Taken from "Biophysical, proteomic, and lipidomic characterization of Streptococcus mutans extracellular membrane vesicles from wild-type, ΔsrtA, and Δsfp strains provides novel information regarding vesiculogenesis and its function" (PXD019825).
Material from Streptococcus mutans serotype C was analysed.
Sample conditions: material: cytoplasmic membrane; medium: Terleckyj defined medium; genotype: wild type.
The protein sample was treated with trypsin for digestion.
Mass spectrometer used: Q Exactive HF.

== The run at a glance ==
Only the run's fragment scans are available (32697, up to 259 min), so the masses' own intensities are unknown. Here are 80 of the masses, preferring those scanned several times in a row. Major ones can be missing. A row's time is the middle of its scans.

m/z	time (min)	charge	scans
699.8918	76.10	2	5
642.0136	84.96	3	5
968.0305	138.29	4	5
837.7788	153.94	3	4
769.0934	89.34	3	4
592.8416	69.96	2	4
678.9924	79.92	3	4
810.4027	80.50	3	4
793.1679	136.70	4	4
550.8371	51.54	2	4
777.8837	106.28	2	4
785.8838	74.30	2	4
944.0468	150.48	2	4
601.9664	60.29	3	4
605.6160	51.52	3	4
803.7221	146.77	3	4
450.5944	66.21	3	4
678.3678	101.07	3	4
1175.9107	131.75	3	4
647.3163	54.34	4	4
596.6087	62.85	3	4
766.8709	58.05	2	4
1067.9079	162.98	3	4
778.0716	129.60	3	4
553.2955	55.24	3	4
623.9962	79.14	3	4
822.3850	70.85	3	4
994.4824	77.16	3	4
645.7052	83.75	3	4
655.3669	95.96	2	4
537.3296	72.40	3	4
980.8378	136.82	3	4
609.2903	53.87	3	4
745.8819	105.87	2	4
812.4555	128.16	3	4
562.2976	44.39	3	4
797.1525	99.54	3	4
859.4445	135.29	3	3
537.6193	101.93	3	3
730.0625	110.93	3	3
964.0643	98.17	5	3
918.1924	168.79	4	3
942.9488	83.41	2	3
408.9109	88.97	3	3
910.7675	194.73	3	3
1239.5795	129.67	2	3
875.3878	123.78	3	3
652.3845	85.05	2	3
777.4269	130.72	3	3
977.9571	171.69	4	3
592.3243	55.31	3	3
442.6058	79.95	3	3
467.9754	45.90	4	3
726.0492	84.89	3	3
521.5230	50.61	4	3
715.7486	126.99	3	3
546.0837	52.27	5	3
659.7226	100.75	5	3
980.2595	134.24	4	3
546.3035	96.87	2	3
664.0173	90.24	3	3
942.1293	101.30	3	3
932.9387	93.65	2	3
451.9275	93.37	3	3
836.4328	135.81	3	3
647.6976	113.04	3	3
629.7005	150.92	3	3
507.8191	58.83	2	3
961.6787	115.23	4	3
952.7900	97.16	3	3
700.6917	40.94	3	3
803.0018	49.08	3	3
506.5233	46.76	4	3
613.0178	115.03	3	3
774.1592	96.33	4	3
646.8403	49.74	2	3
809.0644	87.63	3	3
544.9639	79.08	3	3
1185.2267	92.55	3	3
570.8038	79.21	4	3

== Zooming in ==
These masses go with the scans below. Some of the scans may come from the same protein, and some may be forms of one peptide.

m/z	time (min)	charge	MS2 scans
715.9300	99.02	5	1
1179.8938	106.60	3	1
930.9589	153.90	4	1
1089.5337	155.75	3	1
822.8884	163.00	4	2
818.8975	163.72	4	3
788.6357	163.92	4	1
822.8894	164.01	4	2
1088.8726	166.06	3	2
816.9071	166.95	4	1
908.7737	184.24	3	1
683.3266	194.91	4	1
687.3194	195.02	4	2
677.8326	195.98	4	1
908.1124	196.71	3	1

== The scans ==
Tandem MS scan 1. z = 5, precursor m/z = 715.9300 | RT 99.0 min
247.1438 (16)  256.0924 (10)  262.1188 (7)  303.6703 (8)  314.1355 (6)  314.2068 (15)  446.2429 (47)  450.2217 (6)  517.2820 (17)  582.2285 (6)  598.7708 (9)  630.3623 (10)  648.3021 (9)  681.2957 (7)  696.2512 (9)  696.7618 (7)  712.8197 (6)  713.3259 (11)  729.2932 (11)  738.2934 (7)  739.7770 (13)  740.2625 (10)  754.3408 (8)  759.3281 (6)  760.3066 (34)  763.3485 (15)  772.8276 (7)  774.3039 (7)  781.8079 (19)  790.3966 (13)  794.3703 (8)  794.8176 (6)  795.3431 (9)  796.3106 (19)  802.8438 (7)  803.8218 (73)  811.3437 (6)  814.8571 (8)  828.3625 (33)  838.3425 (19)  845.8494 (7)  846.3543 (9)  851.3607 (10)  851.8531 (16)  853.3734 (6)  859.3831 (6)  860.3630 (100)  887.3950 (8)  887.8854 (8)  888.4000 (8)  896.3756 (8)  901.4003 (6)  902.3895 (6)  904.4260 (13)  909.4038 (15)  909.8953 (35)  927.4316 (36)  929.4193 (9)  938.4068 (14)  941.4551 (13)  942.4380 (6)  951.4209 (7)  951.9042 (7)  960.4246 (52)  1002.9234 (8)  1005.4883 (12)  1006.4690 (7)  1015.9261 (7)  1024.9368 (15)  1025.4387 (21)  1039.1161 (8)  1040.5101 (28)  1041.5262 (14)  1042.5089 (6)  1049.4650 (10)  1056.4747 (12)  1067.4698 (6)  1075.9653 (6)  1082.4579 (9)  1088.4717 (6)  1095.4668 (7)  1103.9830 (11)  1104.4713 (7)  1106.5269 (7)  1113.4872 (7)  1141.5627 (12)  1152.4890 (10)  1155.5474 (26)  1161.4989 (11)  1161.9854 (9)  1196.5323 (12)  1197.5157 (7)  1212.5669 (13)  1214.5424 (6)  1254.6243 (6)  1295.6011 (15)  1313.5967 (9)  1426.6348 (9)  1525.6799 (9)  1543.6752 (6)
Candidate: no reliable match

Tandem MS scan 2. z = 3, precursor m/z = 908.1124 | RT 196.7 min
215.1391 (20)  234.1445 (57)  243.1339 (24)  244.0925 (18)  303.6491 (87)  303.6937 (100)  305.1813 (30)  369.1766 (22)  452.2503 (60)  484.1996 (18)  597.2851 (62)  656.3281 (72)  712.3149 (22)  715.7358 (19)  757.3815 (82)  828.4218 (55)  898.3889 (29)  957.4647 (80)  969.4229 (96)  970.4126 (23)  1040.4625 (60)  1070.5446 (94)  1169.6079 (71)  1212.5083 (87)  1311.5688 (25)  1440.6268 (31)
Candidate: no confident match

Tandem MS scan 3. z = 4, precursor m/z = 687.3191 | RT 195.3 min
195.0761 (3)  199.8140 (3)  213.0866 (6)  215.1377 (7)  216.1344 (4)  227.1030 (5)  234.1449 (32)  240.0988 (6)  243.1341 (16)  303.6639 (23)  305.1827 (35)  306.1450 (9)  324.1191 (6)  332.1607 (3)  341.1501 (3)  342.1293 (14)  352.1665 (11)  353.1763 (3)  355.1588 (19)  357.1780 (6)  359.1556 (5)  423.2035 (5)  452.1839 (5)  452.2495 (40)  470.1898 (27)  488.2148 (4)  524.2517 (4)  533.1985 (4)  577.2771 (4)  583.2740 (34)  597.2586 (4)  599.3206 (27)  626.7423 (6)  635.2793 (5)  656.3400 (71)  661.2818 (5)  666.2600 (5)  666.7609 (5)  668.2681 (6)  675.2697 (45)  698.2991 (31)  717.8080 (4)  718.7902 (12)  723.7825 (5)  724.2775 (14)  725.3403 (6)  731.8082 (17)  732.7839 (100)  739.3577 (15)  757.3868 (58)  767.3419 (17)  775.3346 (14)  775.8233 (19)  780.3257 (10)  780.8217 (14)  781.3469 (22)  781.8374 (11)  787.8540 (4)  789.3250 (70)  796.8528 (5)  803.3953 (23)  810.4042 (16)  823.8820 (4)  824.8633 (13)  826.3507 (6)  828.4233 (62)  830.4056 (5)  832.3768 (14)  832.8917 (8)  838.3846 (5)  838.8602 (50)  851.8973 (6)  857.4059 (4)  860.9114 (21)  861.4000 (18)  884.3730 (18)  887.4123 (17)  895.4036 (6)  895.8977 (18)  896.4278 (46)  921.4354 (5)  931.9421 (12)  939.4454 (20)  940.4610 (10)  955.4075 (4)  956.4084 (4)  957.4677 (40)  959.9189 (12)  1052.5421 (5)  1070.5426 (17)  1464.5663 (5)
Candidate: DPEQIDWAADGVEIVLEATGFFASK with a calcium ion in place of two protons (+37.947 Da) (unlocalised) (prob. 90%)
Protein: Glyceraldehyde-3-phosphate dehydrogenase (gapC, Q8DVV3)
Identified fragments:
- 234.1449: y2 +SK
- 305.1827: y3 +A
- 452.2495: y4 +F
- 599.3206: y5 +F
- 656.3400: y6 +G
- 757.3868: y7 +T
- 828.4233: y8 +A
- 957.4677: y9 +E
- 1070.5426: y10 +L
- 725.3403: y13²⁺ +E[Cation:Ca]IV
- 803.3953: y15²⁺ +GV
- 860.9114: y16²⁺ +D
- 896.4278: y17²⁺ +A
- 931.9421: y18²⁺ +A
- 213.0866: b2 +DP
- 342.1293: b3 +E
- 470.1898: b4 +Q
- 583.2740: b5 +I
- 698.2991: b6 +D
- 884.3730: b7 +W
- 955.4075: b8 +A
- 1464.5663: b13
- 216.1344: y2-H2O
- 810.4042: y8-H2O
- 939.4454: y9-H2O
- 1052.5421: y10-H2O
- 851.8973: y16-H2O²⁺
- 887.4123: y17-H2O²⁺
- 195.0761: b2-H2O
- 324.1191: b3-H2O
- 452.1839: b4-H2O
- 215.1377: internal LE-CO
- 227.1030: internal PE
- 243.1341: internal LE
- 306.1450: internal TGF
- 352.1665: internal GFF
- 355.1588: internal PEQ
- 357.1780: internal QID
- 359.1556: internal EATG
- 423.2035: internal GFFA
- 956.4084: b8 iso1

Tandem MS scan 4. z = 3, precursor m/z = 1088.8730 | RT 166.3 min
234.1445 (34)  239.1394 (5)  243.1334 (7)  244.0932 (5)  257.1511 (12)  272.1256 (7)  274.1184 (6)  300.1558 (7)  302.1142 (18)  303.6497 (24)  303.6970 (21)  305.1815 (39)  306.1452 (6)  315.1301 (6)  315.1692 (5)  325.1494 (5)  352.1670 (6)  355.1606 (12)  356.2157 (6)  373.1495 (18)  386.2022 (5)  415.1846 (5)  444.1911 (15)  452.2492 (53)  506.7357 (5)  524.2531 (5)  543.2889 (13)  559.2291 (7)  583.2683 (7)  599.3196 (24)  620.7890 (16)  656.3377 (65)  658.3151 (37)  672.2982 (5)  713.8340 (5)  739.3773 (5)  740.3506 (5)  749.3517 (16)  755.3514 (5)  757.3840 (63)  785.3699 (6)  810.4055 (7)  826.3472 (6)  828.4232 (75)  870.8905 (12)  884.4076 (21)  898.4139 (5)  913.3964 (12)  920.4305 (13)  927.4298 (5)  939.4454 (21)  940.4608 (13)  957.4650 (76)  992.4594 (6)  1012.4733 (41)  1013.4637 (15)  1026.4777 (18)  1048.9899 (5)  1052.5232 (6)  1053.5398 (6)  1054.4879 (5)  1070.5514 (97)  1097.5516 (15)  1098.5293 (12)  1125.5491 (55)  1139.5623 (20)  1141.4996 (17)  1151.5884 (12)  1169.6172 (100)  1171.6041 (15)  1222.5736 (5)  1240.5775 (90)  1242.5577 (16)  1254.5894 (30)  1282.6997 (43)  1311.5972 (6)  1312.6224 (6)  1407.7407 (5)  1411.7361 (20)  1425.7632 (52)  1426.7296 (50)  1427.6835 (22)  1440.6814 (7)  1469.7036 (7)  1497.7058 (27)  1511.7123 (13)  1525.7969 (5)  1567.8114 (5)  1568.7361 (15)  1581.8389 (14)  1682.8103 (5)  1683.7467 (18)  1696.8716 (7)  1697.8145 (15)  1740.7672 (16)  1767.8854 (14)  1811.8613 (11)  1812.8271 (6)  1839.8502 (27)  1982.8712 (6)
Against scan 3, this peptide measures about 518.35 Da heavier. Shared peaks include scan 3's y3, y4, y5, y6, y7, y8, y9 and y10.
Candidate: VSAERDPEQIDWAADGVE[Methyl]IVLEATGFFASK (prob. 90%)
Protein: Glyceraldehyde-3-phosphate dehydrogenase (gapC, Q8DVV3)
Identified fragments:
- 234.1445: y2 +SK
- 305.1815: y3 +A
- 452.2492: y4 +F
- 599.3196: y5 +F
- 656.3377: y6 +G
- 757.3840: y7 +T
- 828.4232: y8 +A
- 957.4650: y9 +E
- 1070.5514: y10 +L
- 1169.6172: y11 +V
- 1282.6997: y12 +I
- 1425.7632: y13 +E[Methyl]
- 1581.8389: y15 +GV
- 1696.8716: y16 +D
- 1767.8854: y17 +A
- 543.2889: b5
- 658.3151: b6 +D
- 884.4076: b8 +PE
- 1012.4733: b9 +Q
- 506.7357: b9²⁺
- 1125.5491: b10 +I
- 1240.5775: b11 +D
- 620.7890: b11²⁺
- 713.8340: b12²⁺ +W
- 1497.7058: b13 +A
- 749.3517: b13²⁺
- 1568.7361: b14 +A
- 1683.7467: b15 +D
- 1740.7672: b16 +G
- 870.8905: b16²⁺
- 1839.8502: b17 +V
- 920.4305: b17²⁺
- 739.3773: y7-H2O
- 740.3506: y7-NH3
- 810.4055: y8-H2O
- 939.4454: y9-H2O
- 1052.5232: y10-H2O
- 1151.5884: y11-H2O
- 1407.7407: y13-H2O
- 1222.5736: b11-H2O
- 1097.5516: a10
- 1469.7036: a13
- 1811.8613: a17
- 239.1394: internal E[Methyl]I-H2O
- 243.1334: internal VE[Methyl]
- 244.0932: internal ADG
- 257.1511: internal E[Methyl]I
- 272.1256: internal DGV
- 274.1184: internal DW-CO
- 300.1558: internal GVE[Methyl]
- 302.1142: internal DW
- 306.1452: internal TGF
- 315.1301: internal AADG
- 352.1670: internal GFF
- 355.1606: internal PEQ
- 356.2157: internal VE[Methyl]I
- 373.1495: internal DWA
- 415.1846: internal DGVE[Methyl]
- 583.2683: internal PEQID

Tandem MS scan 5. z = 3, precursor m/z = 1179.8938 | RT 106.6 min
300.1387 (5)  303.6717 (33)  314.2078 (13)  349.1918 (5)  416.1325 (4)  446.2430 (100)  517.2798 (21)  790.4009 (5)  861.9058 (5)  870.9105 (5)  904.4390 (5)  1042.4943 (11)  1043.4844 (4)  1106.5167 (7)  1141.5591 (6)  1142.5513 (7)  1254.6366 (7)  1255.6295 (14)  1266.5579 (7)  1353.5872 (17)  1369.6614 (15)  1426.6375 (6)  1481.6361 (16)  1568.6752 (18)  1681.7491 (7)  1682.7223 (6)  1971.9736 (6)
Candidate: TIVFNTNHDVLDGTETVISGASC[Carbamidomethyl]TTNC[Carbamidomethyl]LAPMAK (prob. 99%)
Protein: Glyceraldehyde-3-phosphate dehydrogenase (gapC, Q8DVV3)
Identified fragments:
- 349.1918: y3 +MAK
- 446.2430: y4 +P
- 517.2798: y5 +A
- 904.4390: y8 +NC[Carbamidomethyl]L
- 1106.5167: y10 +TT
- 1266.5579: y11 +C[Carbamidomethyl]
- 1353.5872: y12 +S
- 1481.6361: y14 +GA
- 1568.6752: y15 +S
- 1681.7491: y16 +I
- 314.2078: b3 +TIV
- 790.4009: b7
- 1042.4943: b9 +HD
- 1141.5591: b10 +V
- 1254.6366: b11 +L
- 1369.6614: b12 +D
- 870.9105: b16-NH3²⁺
- 300.1387: internal APM

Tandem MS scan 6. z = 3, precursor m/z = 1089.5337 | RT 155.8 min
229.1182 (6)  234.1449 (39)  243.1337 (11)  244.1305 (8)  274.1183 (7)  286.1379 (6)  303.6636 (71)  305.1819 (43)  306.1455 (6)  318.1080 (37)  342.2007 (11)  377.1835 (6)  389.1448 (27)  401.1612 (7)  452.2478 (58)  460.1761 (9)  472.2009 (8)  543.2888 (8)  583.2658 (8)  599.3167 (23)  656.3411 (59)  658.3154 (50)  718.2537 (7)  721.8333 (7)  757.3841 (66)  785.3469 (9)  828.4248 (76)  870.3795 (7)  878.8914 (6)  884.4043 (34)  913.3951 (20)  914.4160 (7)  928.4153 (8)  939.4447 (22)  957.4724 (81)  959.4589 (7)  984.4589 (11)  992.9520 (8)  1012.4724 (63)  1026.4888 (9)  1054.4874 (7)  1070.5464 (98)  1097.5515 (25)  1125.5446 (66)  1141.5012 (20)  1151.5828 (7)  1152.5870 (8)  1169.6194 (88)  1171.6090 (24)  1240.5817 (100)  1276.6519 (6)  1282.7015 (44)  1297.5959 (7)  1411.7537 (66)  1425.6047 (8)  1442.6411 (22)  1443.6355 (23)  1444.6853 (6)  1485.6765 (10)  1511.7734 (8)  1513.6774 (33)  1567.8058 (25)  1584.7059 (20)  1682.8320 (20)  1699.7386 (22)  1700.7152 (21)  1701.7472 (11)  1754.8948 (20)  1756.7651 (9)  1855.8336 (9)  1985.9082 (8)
Compared with scan 4, this peptide measures about 1.98 Da heavier. Shared peaks include scan 4's y5, y6, y7, y8, y9, y10, y11 and y12.
Candidate: VSAERDPEQIDW[Oxidation]AADGVEIVLEATGFFASK (prob. 90%)
Protein: Glyceraldehyde-3-phosphate dehydrogenase (gapC, Q8DVV3)
Identified fragments:
- 234.1449: y2 +SK
- 305.1819: y3 +A
- 452.2478: y4 +F
- 599.3167: y5 +F
- 656.3411: y6 +G
- 757.3841: y7 +T
- 828.4248: y8 +A
- 957.4724: y9 +E
- 1070.5464: y10 +L
- 1169.6194: y11 +V
- 1282.7015: y12 +I
- 1411.7537: y13 +E
- 1567.8058: y15 +GV
- 1682.8320: y16 +D
- 543.2888: b5
- 658.3154: b6 +D
- 884.4043: b8 +PE
- 1012.4724: b9 +Q
- 1125.5446: b10 +I
- 1240.5817: b11 +D
- 1442.6411: b12 +W[Oxidation]
- 721.8333: b12²⁺
- 1513.6774: b13 +A
- 1584.7059: b14 +A
- 1699.7386: b15 +D
- 1756.7651: b16 +G
- 878.8914: b16²⁺
- 1855.8336: b17 +V
- 928.4153: b17²⁺
- 992.9520: b18²⁺ +E
- 939.4447: y9-H2O
- 1152.5870: y11-NH3
- 1425.6047: b12-NH3
- 870.3795: b16-NH3²⁺
- 1297.5959: b24-NH3²⁺
- 1097.5515: a10
- 229.1182: internal ID
- 243.1337: internal EI
- 274.1183: internal W[Oxidation]A
- 286.1379: internal GVE
- 306.1455: internal TGF
- 318.1080: internal DW[Oxidation]
- 342.2007: internal VEI
- 377.1835: internal ATGF
- 389.1448: internal DW[Oxidation]A
- 785.3469: internal PEQIDW[Oxidation]
- 1443.6355: b12 iso1

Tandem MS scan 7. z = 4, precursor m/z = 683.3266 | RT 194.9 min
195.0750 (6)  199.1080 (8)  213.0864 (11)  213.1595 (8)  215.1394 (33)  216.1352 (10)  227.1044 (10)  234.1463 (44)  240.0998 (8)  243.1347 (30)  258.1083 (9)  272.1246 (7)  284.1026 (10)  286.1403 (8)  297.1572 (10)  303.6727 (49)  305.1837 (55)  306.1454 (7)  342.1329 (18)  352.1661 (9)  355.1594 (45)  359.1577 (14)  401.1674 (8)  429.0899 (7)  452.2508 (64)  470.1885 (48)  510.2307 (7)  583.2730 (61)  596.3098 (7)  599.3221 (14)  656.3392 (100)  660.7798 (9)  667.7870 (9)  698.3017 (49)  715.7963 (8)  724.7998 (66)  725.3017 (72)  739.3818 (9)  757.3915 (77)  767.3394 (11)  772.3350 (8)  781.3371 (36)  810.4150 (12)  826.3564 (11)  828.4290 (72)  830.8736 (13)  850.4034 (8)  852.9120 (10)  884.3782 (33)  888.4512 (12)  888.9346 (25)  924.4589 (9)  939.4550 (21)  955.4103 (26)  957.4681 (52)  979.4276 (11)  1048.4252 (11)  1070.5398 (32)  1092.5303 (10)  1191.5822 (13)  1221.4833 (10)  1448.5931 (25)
Against scan 3, the neutral mass is about 15.97 Da lighter. Recurring here: that scan's y3, y4, y5, y6, y7, y8, y9 and y10. Shifted by that mass, divided by the ion's charge: that scan's b13 to 1448.5931, y16²⁺ to 852.9120, y17²⁺ to 888.4512.
Candidate: DPEQIDWAADGVEIVLEATGFFASK, carrying a sodium ion in place of a proton (+21.982 Da) at an undetermined site (prob. 90%)
Protein: Glyceraldehyde-3-phosphate dehydrogenase (gapC, Q8DVV3)
Identified fragments:
- 234.1463: y2 +SK
- 305.1837: y3 +A
- 452.2508: y4 +F
- 599.3221: y5 +F
- 656.3392: y6 +G
- 757.3915: y7 +T
- 828.4290: y8 +A
- 957.4681: y9 +E
- 1070.5398: y10 +L
- 852.9120: y16²⁺
- 888.4512: y17²⁺ +A
- 213.0864: b2 +DP
- 342.1329: b3 +E
- 470.1885: b4 +Q
- 583.2730: b5 +I
- 698.3017: b6 +D
- 884.3782: b7 +W
- 955.4103: b8 +A
- 1448.5931: b13
- 216.1352: y2-H2O
- 739.3818: y7-H2O
- 810.4150: y8-H2O
- 939.4550: y9-H2O
- 195.0750: b2-H2O
- 199.1080: internal PE-CO
- 213.1595: internal IV
- 215.1394: internal EI-CO
- 227.1044: internal PE
- 240.0998: internal EQ-H2O
- 243.1347: internal EI
- 258.1083: internal EQ
- 286.1403: internal GVE
- 306.1454: internal TGF
- 352.1661: internal GFF
- 355.1594: internal PEQ
- 359.1577: internal EATG

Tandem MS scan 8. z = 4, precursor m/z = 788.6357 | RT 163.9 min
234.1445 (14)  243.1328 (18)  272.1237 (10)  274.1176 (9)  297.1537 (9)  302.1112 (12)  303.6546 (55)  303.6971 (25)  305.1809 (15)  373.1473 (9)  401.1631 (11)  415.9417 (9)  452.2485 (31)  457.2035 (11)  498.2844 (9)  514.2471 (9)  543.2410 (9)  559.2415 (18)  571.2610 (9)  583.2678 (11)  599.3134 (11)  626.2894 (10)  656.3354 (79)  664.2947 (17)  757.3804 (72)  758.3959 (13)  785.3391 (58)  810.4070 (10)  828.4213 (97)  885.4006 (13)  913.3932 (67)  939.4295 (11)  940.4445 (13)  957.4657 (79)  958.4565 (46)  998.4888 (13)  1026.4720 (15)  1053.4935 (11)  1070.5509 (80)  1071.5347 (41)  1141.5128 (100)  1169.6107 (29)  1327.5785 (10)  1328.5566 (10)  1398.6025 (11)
Against scan 4, this peptide measures about 113.08 Da lighter. The peaks in common include that scan's y4, y5, y6, y7, y8, y9, y10 and y11.
Candidate: SAERDPEQIDWAADGVEIVLEATGFFASK (prob. 99%)
Protein: Glyceraldehyde-3-phosphate dehydrogenase (gapC, Q8DVV3)
Identified fragments:
- 234.1445: y2 +SK
- 305.1809: y3 +A
- 452.2485: y4 +F
- 599.3134: y5 +F
- 656.3354: y6 +G
- 757.3804: y7 +T
- 828.4213: y8 +A
- 957.4657: y9 +E
- 1070.5509: y10 +L
- 1169.6107: y11 +V
- 998.4888: y27³⁺
- 559.2415: b5
- 785.3391: b7 +PE
- 913.3932: b8 +Q
- 457.2035: b8²⁺
- 1026.4720: b9 +I
- 1141.5128: b10 +D
- 571.2610: b10²⁺
- 1327.5785: b11 +W
- 664.2947: b11²⁺
- 1398.6025: b12 +A
- 810.4070: y8-H2O
- 940.4445: y9-NH3
- 885.4006: a8
- 243.1328: internal EI
- 272.1237: internal DGV
- 274.1176: internal DW-CO
- 302.1112: internal DW
- 373.1473: internal DWA
- 401.1631: internal DGVE
- 583.2678: internal PEQID

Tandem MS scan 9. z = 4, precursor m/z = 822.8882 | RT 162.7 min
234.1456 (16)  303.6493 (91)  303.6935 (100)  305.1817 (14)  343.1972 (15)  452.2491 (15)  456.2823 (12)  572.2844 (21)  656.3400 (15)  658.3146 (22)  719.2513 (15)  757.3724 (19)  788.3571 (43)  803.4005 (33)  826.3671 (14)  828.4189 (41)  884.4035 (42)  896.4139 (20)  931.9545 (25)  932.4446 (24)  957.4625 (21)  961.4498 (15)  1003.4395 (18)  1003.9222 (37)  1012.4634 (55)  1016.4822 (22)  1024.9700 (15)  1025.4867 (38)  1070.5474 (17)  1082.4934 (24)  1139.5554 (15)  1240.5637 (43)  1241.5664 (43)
Compared with scan 3, the neutral mass is about 542.28 Da heavier. Recurring here: scan 3's y4, y6, y8, y9, y10, y15²⁺, y17²⁺ and y18²⁺. Shifted by that mass: scan 3's b3 to 884.4035 (b8 here), b4 to 1012.4634 (b9 here), b6 to 1240.5637 (b11 here).
Candidate: VSAERDPEQIDWAADGVEIVLEATGFFASK with a calcium ion in place of two protons (+37.947 Da); the site is not settled (prob. 90%)
Protein: Glyceraldehyde-3-phosphate dehydrogenase (gapC, Q8DVV3)
Identified fragments:
- 234.1456: y2 +SK
- 305.1817: y3 +A
- 452.2491: y4 +F
- 656.3400: y6 +GF
- 828.4189: y8 +AT
- 957.4625: y9 +E
- 1070.5474: y10 +L
- 803.4005: y15²⁺
- 896.4139: y17²⁺ +AD
- 931.9545: y18²⁺ +A
- 1024.9700: y19²⁺ +W
- 1082.4934: y20²⁺ +D
- 658.3146: b6
- 884.4035: b8 +PE
- 1012.4634: b9 +Q
- 1240.5637: b11 +ID
- 1003.9222: b18²⁺
- 1016.4822: y19-NH3²⁺
- 1241.5664: b11 iso1

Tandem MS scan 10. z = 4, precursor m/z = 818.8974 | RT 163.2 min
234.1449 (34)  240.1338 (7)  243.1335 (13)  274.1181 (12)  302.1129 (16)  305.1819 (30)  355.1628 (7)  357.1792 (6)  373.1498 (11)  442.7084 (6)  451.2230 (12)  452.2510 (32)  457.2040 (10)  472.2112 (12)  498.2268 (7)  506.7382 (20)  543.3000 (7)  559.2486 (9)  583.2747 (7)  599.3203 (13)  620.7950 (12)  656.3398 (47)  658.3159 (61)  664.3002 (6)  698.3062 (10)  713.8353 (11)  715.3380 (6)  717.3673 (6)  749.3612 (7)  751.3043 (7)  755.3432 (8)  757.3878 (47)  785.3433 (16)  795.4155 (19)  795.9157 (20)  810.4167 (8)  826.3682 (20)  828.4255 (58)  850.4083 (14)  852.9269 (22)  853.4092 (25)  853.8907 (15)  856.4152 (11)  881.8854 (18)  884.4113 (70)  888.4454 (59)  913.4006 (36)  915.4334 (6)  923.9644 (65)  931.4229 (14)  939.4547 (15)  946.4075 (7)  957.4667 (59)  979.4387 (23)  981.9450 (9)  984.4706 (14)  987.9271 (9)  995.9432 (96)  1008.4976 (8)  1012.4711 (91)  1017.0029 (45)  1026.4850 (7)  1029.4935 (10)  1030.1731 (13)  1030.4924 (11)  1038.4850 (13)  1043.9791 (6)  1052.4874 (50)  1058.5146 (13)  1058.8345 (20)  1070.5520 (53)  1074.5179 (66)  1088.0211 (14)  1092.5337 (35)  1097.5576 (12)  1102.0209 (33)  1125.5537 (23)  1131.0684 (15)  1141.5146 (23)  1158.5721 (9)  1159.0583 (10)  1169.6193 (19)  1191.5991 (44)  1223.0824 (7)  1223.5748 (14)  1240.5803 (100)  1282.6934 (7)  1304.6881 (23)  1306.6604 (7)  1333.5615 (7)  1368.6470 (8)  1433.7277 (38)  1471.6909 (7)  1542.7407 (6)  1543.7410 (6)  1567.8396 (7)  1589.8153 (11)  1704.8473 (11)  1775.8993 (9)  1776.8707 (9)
Relative to scan 7, the neutral mass is about 542.28 Da heavier. Recurring here: scan 7's y5, y6, y7, y8, y9, y10, y16²⁺ and y17²⁺. Moved by the same mass: that scan's b3 to 884.4113 (b8 here), b4 to 1012.4711 (b9 here), b5 to 1125.5537 (b10 here), b6 to 1240.5803 (b11 here).
Candidate: VSAERDPEQIDWAADGVEIVLEATGFFASK plus a sodium ion in place of a proton (+21.982 Da), site not determined (prob. 90%)
Protein: Glyceraldehyde-3-phosphate dehydrogenase (gapC, Q8DVV3)
Identified fragments:
- 234.1449: y2 +SK
- 305.1819: y3 +A
- 452.2510: y4 +F
- 599.3203: y5 +F
- 656.3398: y6 +G
- 757.3878: y7 +T
- 828.4255: y8 +A
- 957.4667: y9 +E
- 1070.5520: y10 +L
- 1169.6193: y11 +V
- 1282.6934: y12 +I
- 1433.7277: y13 +E[Cation:Na]
- 717.3673: y13²⁺
- 1589.8153: y15 +GV
- 795.4155: y15²⁺
- 1704.8473: y16 +D
- 852.9269: y16²⁺
- 1775.8993: y17 +A
- 888.4454: y17²⁺
- 923.9644: y18²⁺ +A
- 1017.0029: y19²⁺ +W
- 1074.5179: y20²⁺ +D
- 1131.0684: y21²⁺ +I
- 1543.7410: y28²⁺
- 1029.4935: y28³⁺
- 1058.5146: y29³⁺ +S
- 658.3159: b6
- 884.4113: b8 +PE
- 442.7084: b8²⁺
- 1012.4711: b9 +Q
- 506.7382: b9²⁺
- 1125.5537: b10 +I
- 1240.5803: b11 +D
- 620.7950: b11²⁺
- 713.8353: b12²⁺ +W
- 995.9432: b18²⁺
- 1052.4874: b19²⁺ +I
- 1102.0209: b20²⁺ +V
- 1223.0824: b22²⁺ +LE
- 810.4167: y8-H2O
- 939.4547: y9-H2O
- 1008.4976: y19-NH3²⁺
- 240.1338: b3-H2O
- 498.2268: b9-NH3²⁺
- 1043.9791: b19-NH3²⁺
- 856.4152: a8
- 984.4706: a9
- 1097.5576: a10
- 243.1335: internal LE
- 274.1181: internal DW-CO
- 302.1129: internal DW
- 355.1628: internal PEQ
- 357.1792: internal QID
- 373.1498: internal DWA
- 583.2747: internal PEQID
- 795.9157: y15²⁺ iso1
- 1223.5748: b22²⁺ iso1

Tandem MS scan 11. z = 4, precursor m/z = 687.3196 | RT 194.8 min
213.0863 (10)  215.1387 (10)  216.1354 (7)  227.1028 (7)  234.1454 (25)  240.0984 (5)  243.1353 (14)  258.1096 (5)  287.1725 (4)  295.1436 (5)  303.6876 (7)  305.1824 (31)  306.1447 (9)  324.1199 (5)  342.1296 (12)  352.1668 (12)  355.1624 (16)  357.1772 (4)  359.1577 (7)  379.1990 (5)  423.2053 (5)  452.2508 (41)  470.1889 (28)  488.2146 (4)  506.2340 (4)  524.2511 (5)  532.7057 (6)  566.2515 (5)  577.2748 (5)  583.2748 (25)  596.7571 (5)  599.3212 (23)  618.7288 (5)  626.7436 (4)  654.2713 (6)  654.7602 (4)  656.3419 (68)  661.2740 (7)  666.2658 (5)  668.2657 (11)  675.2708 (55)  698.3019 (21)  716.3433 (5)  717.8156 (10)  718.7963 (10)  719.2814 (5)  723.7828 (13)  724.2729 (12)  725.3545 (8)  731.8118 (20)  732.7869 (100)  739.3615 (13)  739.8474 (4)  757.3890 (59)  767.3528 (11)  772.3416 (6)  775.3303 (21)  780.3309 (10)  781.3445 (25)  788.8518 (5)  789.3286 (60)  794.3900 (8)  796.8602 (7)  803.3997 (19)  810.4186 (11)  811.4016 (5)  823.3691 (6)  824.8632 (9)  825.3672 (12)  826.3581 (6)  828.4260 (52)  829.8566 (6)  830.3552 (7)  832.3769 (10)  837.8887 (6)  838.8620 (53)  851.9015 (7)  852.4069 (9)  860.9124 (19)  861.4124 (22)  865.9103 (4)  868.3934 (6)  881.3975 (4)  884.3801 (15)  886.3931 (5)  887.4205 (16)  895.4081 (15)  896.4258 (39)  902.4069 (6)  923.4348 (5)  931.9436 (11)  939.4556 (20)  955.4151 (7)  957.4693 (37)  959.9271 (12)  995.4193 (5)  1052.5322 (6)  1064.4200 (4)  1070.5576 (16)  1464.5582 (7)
Candidate: no reliable match

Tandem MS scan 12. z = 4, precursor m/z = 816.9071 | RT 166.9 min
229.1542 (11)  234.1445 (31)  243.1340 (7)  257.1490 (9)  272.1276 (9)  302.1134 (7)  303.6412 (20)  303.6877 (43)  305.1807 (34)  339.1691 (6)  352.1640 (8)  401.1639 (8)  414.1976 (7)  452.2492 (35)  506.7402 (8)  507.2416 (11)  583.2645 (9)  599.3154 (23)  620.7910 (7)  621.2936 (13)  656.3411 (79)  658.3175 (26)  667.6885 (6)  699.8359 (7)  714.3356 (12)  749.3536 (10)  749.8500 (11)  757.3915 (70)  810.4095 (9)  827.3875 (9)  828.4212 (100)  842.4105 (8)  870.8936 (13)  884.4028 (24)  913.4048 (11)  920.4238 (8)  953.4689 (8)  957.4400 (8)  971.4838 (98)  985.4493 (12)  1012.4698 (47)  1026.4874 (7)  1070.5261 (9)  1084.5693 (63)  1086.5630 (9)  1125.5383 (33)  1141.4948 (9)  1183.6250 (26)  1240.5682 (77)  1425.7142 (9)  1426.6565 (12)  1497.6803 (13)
Same neutral mass as scan 4, at another charge. A modification may sit on another residue here, which would move the fragments between the two sites. Shared peaks include scan 4's b17²⁺, y2, y3, y4, y5, y6, y7 and y8.
Candidate: VSAERDPEQIDWAADGVEIVLE[Methyl]ATGFFASK (prob. 90%)
Protein: Glyceraldehyde-3-phosphate dehydrogenase (gapC, Q8DVV3)
Identified fragments:
- 234.1445: y2 +SK
- 305.1807: y3 +A
- 452.2492: y4 +F
- 599.3154: y5 +F
- 656.3411: y6 +G
- 757.3915: y7 +T
- 828.4212: y8 +A
- 971.4838: y9 +E[Methyl]
- 1084.5693: y10 +L
- 1183.6250: y11 +V
- 1070.5261: y20²⁺
- 658.3175: b6
- 884.4028: b8 +PE
- 1012.4698: b9 +Q
- 506.7402: b9²⁺
- 1125.5383: b10 +I
- 1240.5682: b11 +D
- 620.7910: b11²⁺
- 1426.6565: b12 +W
- 1497.6803: b13 +A
- 749.3536: b13²⁺
- 870.8936: b16²⁺ +ADG
- 920.4238: b17²⁺ +V
- 810.4095: y8-H2O
- 953.4689: y9-H2O
- 229.1542: internal LE[Methyl]-CO
- 243.1340: internal EI
- 257.1490: internal LE[Methyl]
- 302.1134: internal DW
- 352.1640: internal GFF
- 401.1639: internal DGVE
- 749.8500: b13²⁺ iso1

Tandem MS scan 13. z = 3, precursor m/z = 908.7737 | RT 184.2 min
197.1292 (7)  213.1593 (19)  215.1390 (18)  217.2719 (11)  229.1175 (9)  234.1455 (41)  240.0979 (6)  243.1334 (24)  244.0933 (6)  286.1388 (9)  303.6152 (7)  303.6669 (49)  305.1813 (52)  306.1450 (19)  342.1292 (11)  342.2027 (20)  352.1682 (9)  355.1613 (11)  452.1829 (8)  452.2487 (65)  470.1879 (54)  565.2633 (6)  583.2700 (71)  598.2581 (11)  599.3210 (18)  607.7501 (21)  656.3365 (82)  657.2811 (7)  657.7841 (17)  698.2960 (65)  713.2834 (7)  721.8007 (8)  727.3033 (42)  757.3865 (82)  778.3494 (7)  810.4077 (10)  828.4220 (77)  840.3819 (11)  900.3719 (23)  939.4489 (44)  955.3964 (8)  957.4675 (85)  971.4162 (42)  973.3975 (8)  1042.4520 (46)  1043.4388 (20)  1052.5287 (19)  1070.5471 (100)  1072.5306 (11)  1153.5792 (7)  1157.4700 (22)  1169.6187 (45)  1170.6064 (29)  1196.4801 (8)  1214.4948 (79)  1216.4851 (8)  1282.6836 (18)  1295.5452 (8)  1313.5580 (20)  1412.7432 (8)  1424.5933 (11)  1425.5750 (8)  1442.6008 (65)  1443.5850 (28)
Compared with scan 6, this peptide measures about 542.28 Da lighter. Recurring here: scan 6's y4, y5, y6, y7, y8, y9, y10 and y11. Shifted by that mass: that scan's b8 to 342.1292 (b3 here), b9 to 470.1879 (b4 here), b10 to 583.2700 (b5 here), b11 to 698.2960 (b6 here), b12 to 900.3719 (b7 here).
Candidate: DPEQIDW[Oxidation]AADGVEIVLEATGFFASK (prob. 85%)
Protein: Glyceraldehyde-3-phosphate dehydrogenase (gapC, Q8DVV3)
Identified fragments:
- 234.1455: y2 +SK
- 305.1813: y3 +A
- 452.2487: y4 +F
- 599.3210: y5 +F
- 656.3365: y6 +G
- 757.3865: y7 +T
- 828.4220: y8 +A
- 957.4675: y9 +E
- 1070.5471: y10 +L
- 1169.6187: y11 +V
- 342.1292: b3 +DPE
- 470.1879: b4 +Q
- 583.2700: b5 +I
- 698.2960: b6 +D
- 900.3719: b7 +W[Oxidation]
- 971.4162: b8 +A
- 1042.4520: b9 +A
- 1157.4700: b10 +D
- 1214.4948: b11 +G
- 1313.5580: b12 +V
- 1442.6008: b13 +E
- 810.4077: y8-H2O
- 939.4489: y9-H2O
- 1052.5287: y10-H2O
- 452.1829: b4-H2O
- 565.2633: b5-H2O
- 1196.4801: b11-H2O
- 1295.5452: b12-H2O
- 1424.5933: b13-H2O
- 1425.5750: b13-NH3
- 213.1593: internal IV
- 215.1390: internal EI-CO
- 229.1175: internal ID
- 243.1334: internal EI
- 244.0933: internal ADG
- 286.1388: internal GVE
- 306.1450: internal TGF
- 342.2027: internal VEI
- 355.1613: internal PEQ

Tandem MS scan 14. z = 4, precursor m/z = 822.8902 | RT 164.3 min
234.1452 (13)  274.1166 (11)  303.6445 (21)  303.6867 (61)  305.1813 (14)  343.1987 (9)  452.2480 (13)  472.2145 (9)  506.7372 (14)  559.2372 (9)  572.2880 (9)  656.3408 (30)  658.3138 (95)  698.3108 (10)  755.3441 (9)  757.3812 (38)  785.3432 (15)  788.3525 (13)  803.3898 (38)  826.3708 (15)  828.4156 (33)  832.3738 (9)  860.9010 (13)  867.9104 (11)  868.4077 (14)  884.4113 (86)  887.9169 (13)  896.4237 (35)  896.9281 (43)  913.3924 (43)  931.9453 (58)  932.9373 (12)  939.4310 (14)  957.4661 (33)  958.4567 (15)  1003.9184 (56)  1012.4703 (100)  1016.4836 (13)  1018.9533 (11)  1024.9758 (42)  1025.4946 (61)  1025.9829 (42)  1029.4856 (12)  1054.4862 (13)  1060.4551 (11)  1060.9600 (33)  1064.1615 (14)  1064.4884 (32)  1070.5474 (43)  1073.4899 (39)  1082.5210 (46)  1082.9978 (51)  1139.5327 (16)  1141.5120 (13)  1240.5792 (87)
The same precursor as scan 9, but 2 min later. A modification may sit on another residue here, which would move the fragments between the two sites. Recurring here: that scan's y6, y8, y9, y10, y15²⁺, y17²⁺, y18²⁺ and y19²⁺.
Candidate: VSAERDPEQIDWAADGVEIVLEATGFFASK with a potassium ion in place of a proton (+37.956 Da) (unlocalised) (prob. 90%)
Protein: Glyceraldehyde-3-phosphate dehydrogenase (gapC, Q8DVV3)
Identified fragments:
- 234.1452: y2 +SK
- 305.1813: y3 +A
- 452.2480: y4 +F
- 656.3408: y6 +GF
- 757.3812: y7 +T
- 828.4156: y8 +A
- 957.4661: y9 +E
- 1070.5474: y10 +L
- 803.3898: y15²⁺
- 860.9010: y16²⁺ +D
- 896.4237: y17²⁺ +A
- 931.9453: y18²⁺ +A
- 1024.9758: y19²⁺ +W
- 1082.5210: y20²⁺ +D
- 658.3138: b6
- 884.4113: b8 +PE
- 1012.4703: b9 +Q
- 506.7372: b9²⁺
- 1240.5792: b11 +ID
- 1003.9184: b18²⁺
- 1060.4551: b19²⁺ +I
- 887.9169: y17-NH3²⁺
- 1016.4836: y19-NH3²⁺
- 1073.4899: y20-H2O²⁺
- 472.2145: internal AERD
- 896.9281: y17²⁺ iso1

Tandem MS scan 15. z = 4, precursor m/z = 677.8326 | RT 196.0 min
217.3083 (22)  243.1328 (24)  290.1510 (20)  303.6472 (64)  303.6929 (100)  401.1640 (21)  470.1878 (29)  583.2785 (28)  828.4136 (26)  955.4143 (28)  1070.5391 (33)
Relative to scan 13, the neutral mass is about 16.00 Da lighter. The peaks in common include scan 13's b4, b5, y8 and y10. Moved by the same mass: scan 13's b8 to 955.4143.
Candidate: DPEQIDWAADGVEIVLEATGFFASK (prob. 60%)
Protein: Glyceraldehyde-3-phosphate dehydrogenase (gapC, Q8DVV3), if the peptide is right
Identified fragments:
- 828.4136: y8
- 1070.5391: y10 +LE
- 470.1878: b4
- 583.2785: b5 +I
- 955.4143: b8 +DWA
- 401.1640: internal DGVE

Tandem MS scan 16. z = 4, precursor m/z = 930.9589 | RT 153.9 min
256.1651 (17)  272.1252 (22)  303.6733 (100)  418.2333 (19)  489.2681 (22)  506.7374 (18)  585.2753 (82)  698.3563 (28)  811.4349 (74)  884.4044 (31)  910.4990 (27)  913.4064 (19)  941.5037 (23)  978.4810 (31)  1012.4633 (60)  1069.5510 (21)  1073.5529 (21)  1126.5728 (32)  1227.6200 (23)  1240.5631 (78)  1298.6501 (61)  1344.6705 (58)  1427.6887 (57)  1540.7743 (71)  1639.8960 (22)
Compared with scan 14, the neutral mass is about 432.27 Da heavier. The peaks in common include scan 14's b8, b9, b9²⁺ and b11.
Candidate: VSAERDPEQIDWAADGVEIVLEATGFFASKAAAEK (prob. 90%)
Protein: Glyceraldehyde-3-phosphate dehydrogenase (gapC, Q8DVV3)
Identified fragments:
- 418.2333: y4
- 489.2681: y5 +A
- 1069.5510: y10
- 1126.5728: y11 +G
- 1227.6200: y12 +T
- 1298.6501: y13 +A
- 1427.6887: y14 +E
- 1540.7743: y15 +L
- 1639.8960: y16 +V
- 941.5037: y18²⁺ +EI
- 884.4044: b8
- 1012.4633: b9 +Q
- 506.7374: b9²⁺
- 1240.5631: b11 +ID
- 811.4349: y16-H2O²⁺

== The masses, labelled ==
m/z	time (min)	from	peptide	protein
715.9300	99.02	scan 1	unlabelled	-
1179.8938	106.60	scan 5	TIVFNTNHDVLDGTETVISGASC[Carbamidomethyl]TTNC[Carbamidomethyl]LAPMAK	gapC
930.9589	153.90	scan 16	VSAERDPEQIDWAADGVEIVLEATGFFASKAAAEK	gapC
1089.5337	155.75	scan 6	VSAERDPEQIDW[Oxidation]AADGVEIVLEATGFFASK	gapC
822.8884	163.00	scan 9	VSAERDPEQIDWAADGVEIVLEATGFFASK with a calcium ion in place of two protons (+37.947 Da) (unlocalised)	gapC
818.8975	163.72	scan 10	VSAERDPEQIDWAADGVEIVLEATGFFASK with a sodium ion in place of a proton (+21.982 Da) (unlocalised)	gapC
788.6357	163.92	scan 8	SAERDPEQIDWAADGVEIVLEATGFFASK	gapC
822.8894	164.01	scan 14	VSAERDPEQIDWAADGVEIVLEATGFFASK plus a potassium ion in place of a proton (+37.956 Da), site not determined	gapC
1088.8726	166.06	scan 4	VSAERDPEQIDWAADGVE[Methyl]IVLEATGFFASK	gapC
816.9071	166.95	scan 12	VSAERDPEQIDWAADGVEIVLE[Methyl]ATGFFASK	gapC
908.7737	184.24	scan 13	DPEQIDW[Oxidation]AADGVEIVLEATGFFASK	gapC
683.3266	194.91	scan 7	DPEQIDWAADGVEIVLEATGFFASK, carrying a sodium ion in place of a proton (+21.982 Da) at an undetermined site	gapC
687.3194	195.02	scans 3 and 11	DPEQIDWAADGVEIVLEATGFFASK and a calcium ion in place of two protons (+37.947 Da), position not fixed by the fragments	gapC
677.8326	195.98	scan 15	DPEQIDWAADGVEIVLEATGFFASK (uncertain)	gapC, if the peptide is right
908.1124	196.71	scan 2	unlabelled	-

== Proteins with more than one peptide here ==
- Scans 3, 4, 5, 6, 7, 8, 9, 10, 12, 13, 14 and 16: 5 peptides of Glyceraldehyde-3-phosphate dehydrogenase (gapC, Q8DVV3). These scans cover residues 74-108 and 131-163 of its 337 residues. Scan 15 may belong here too.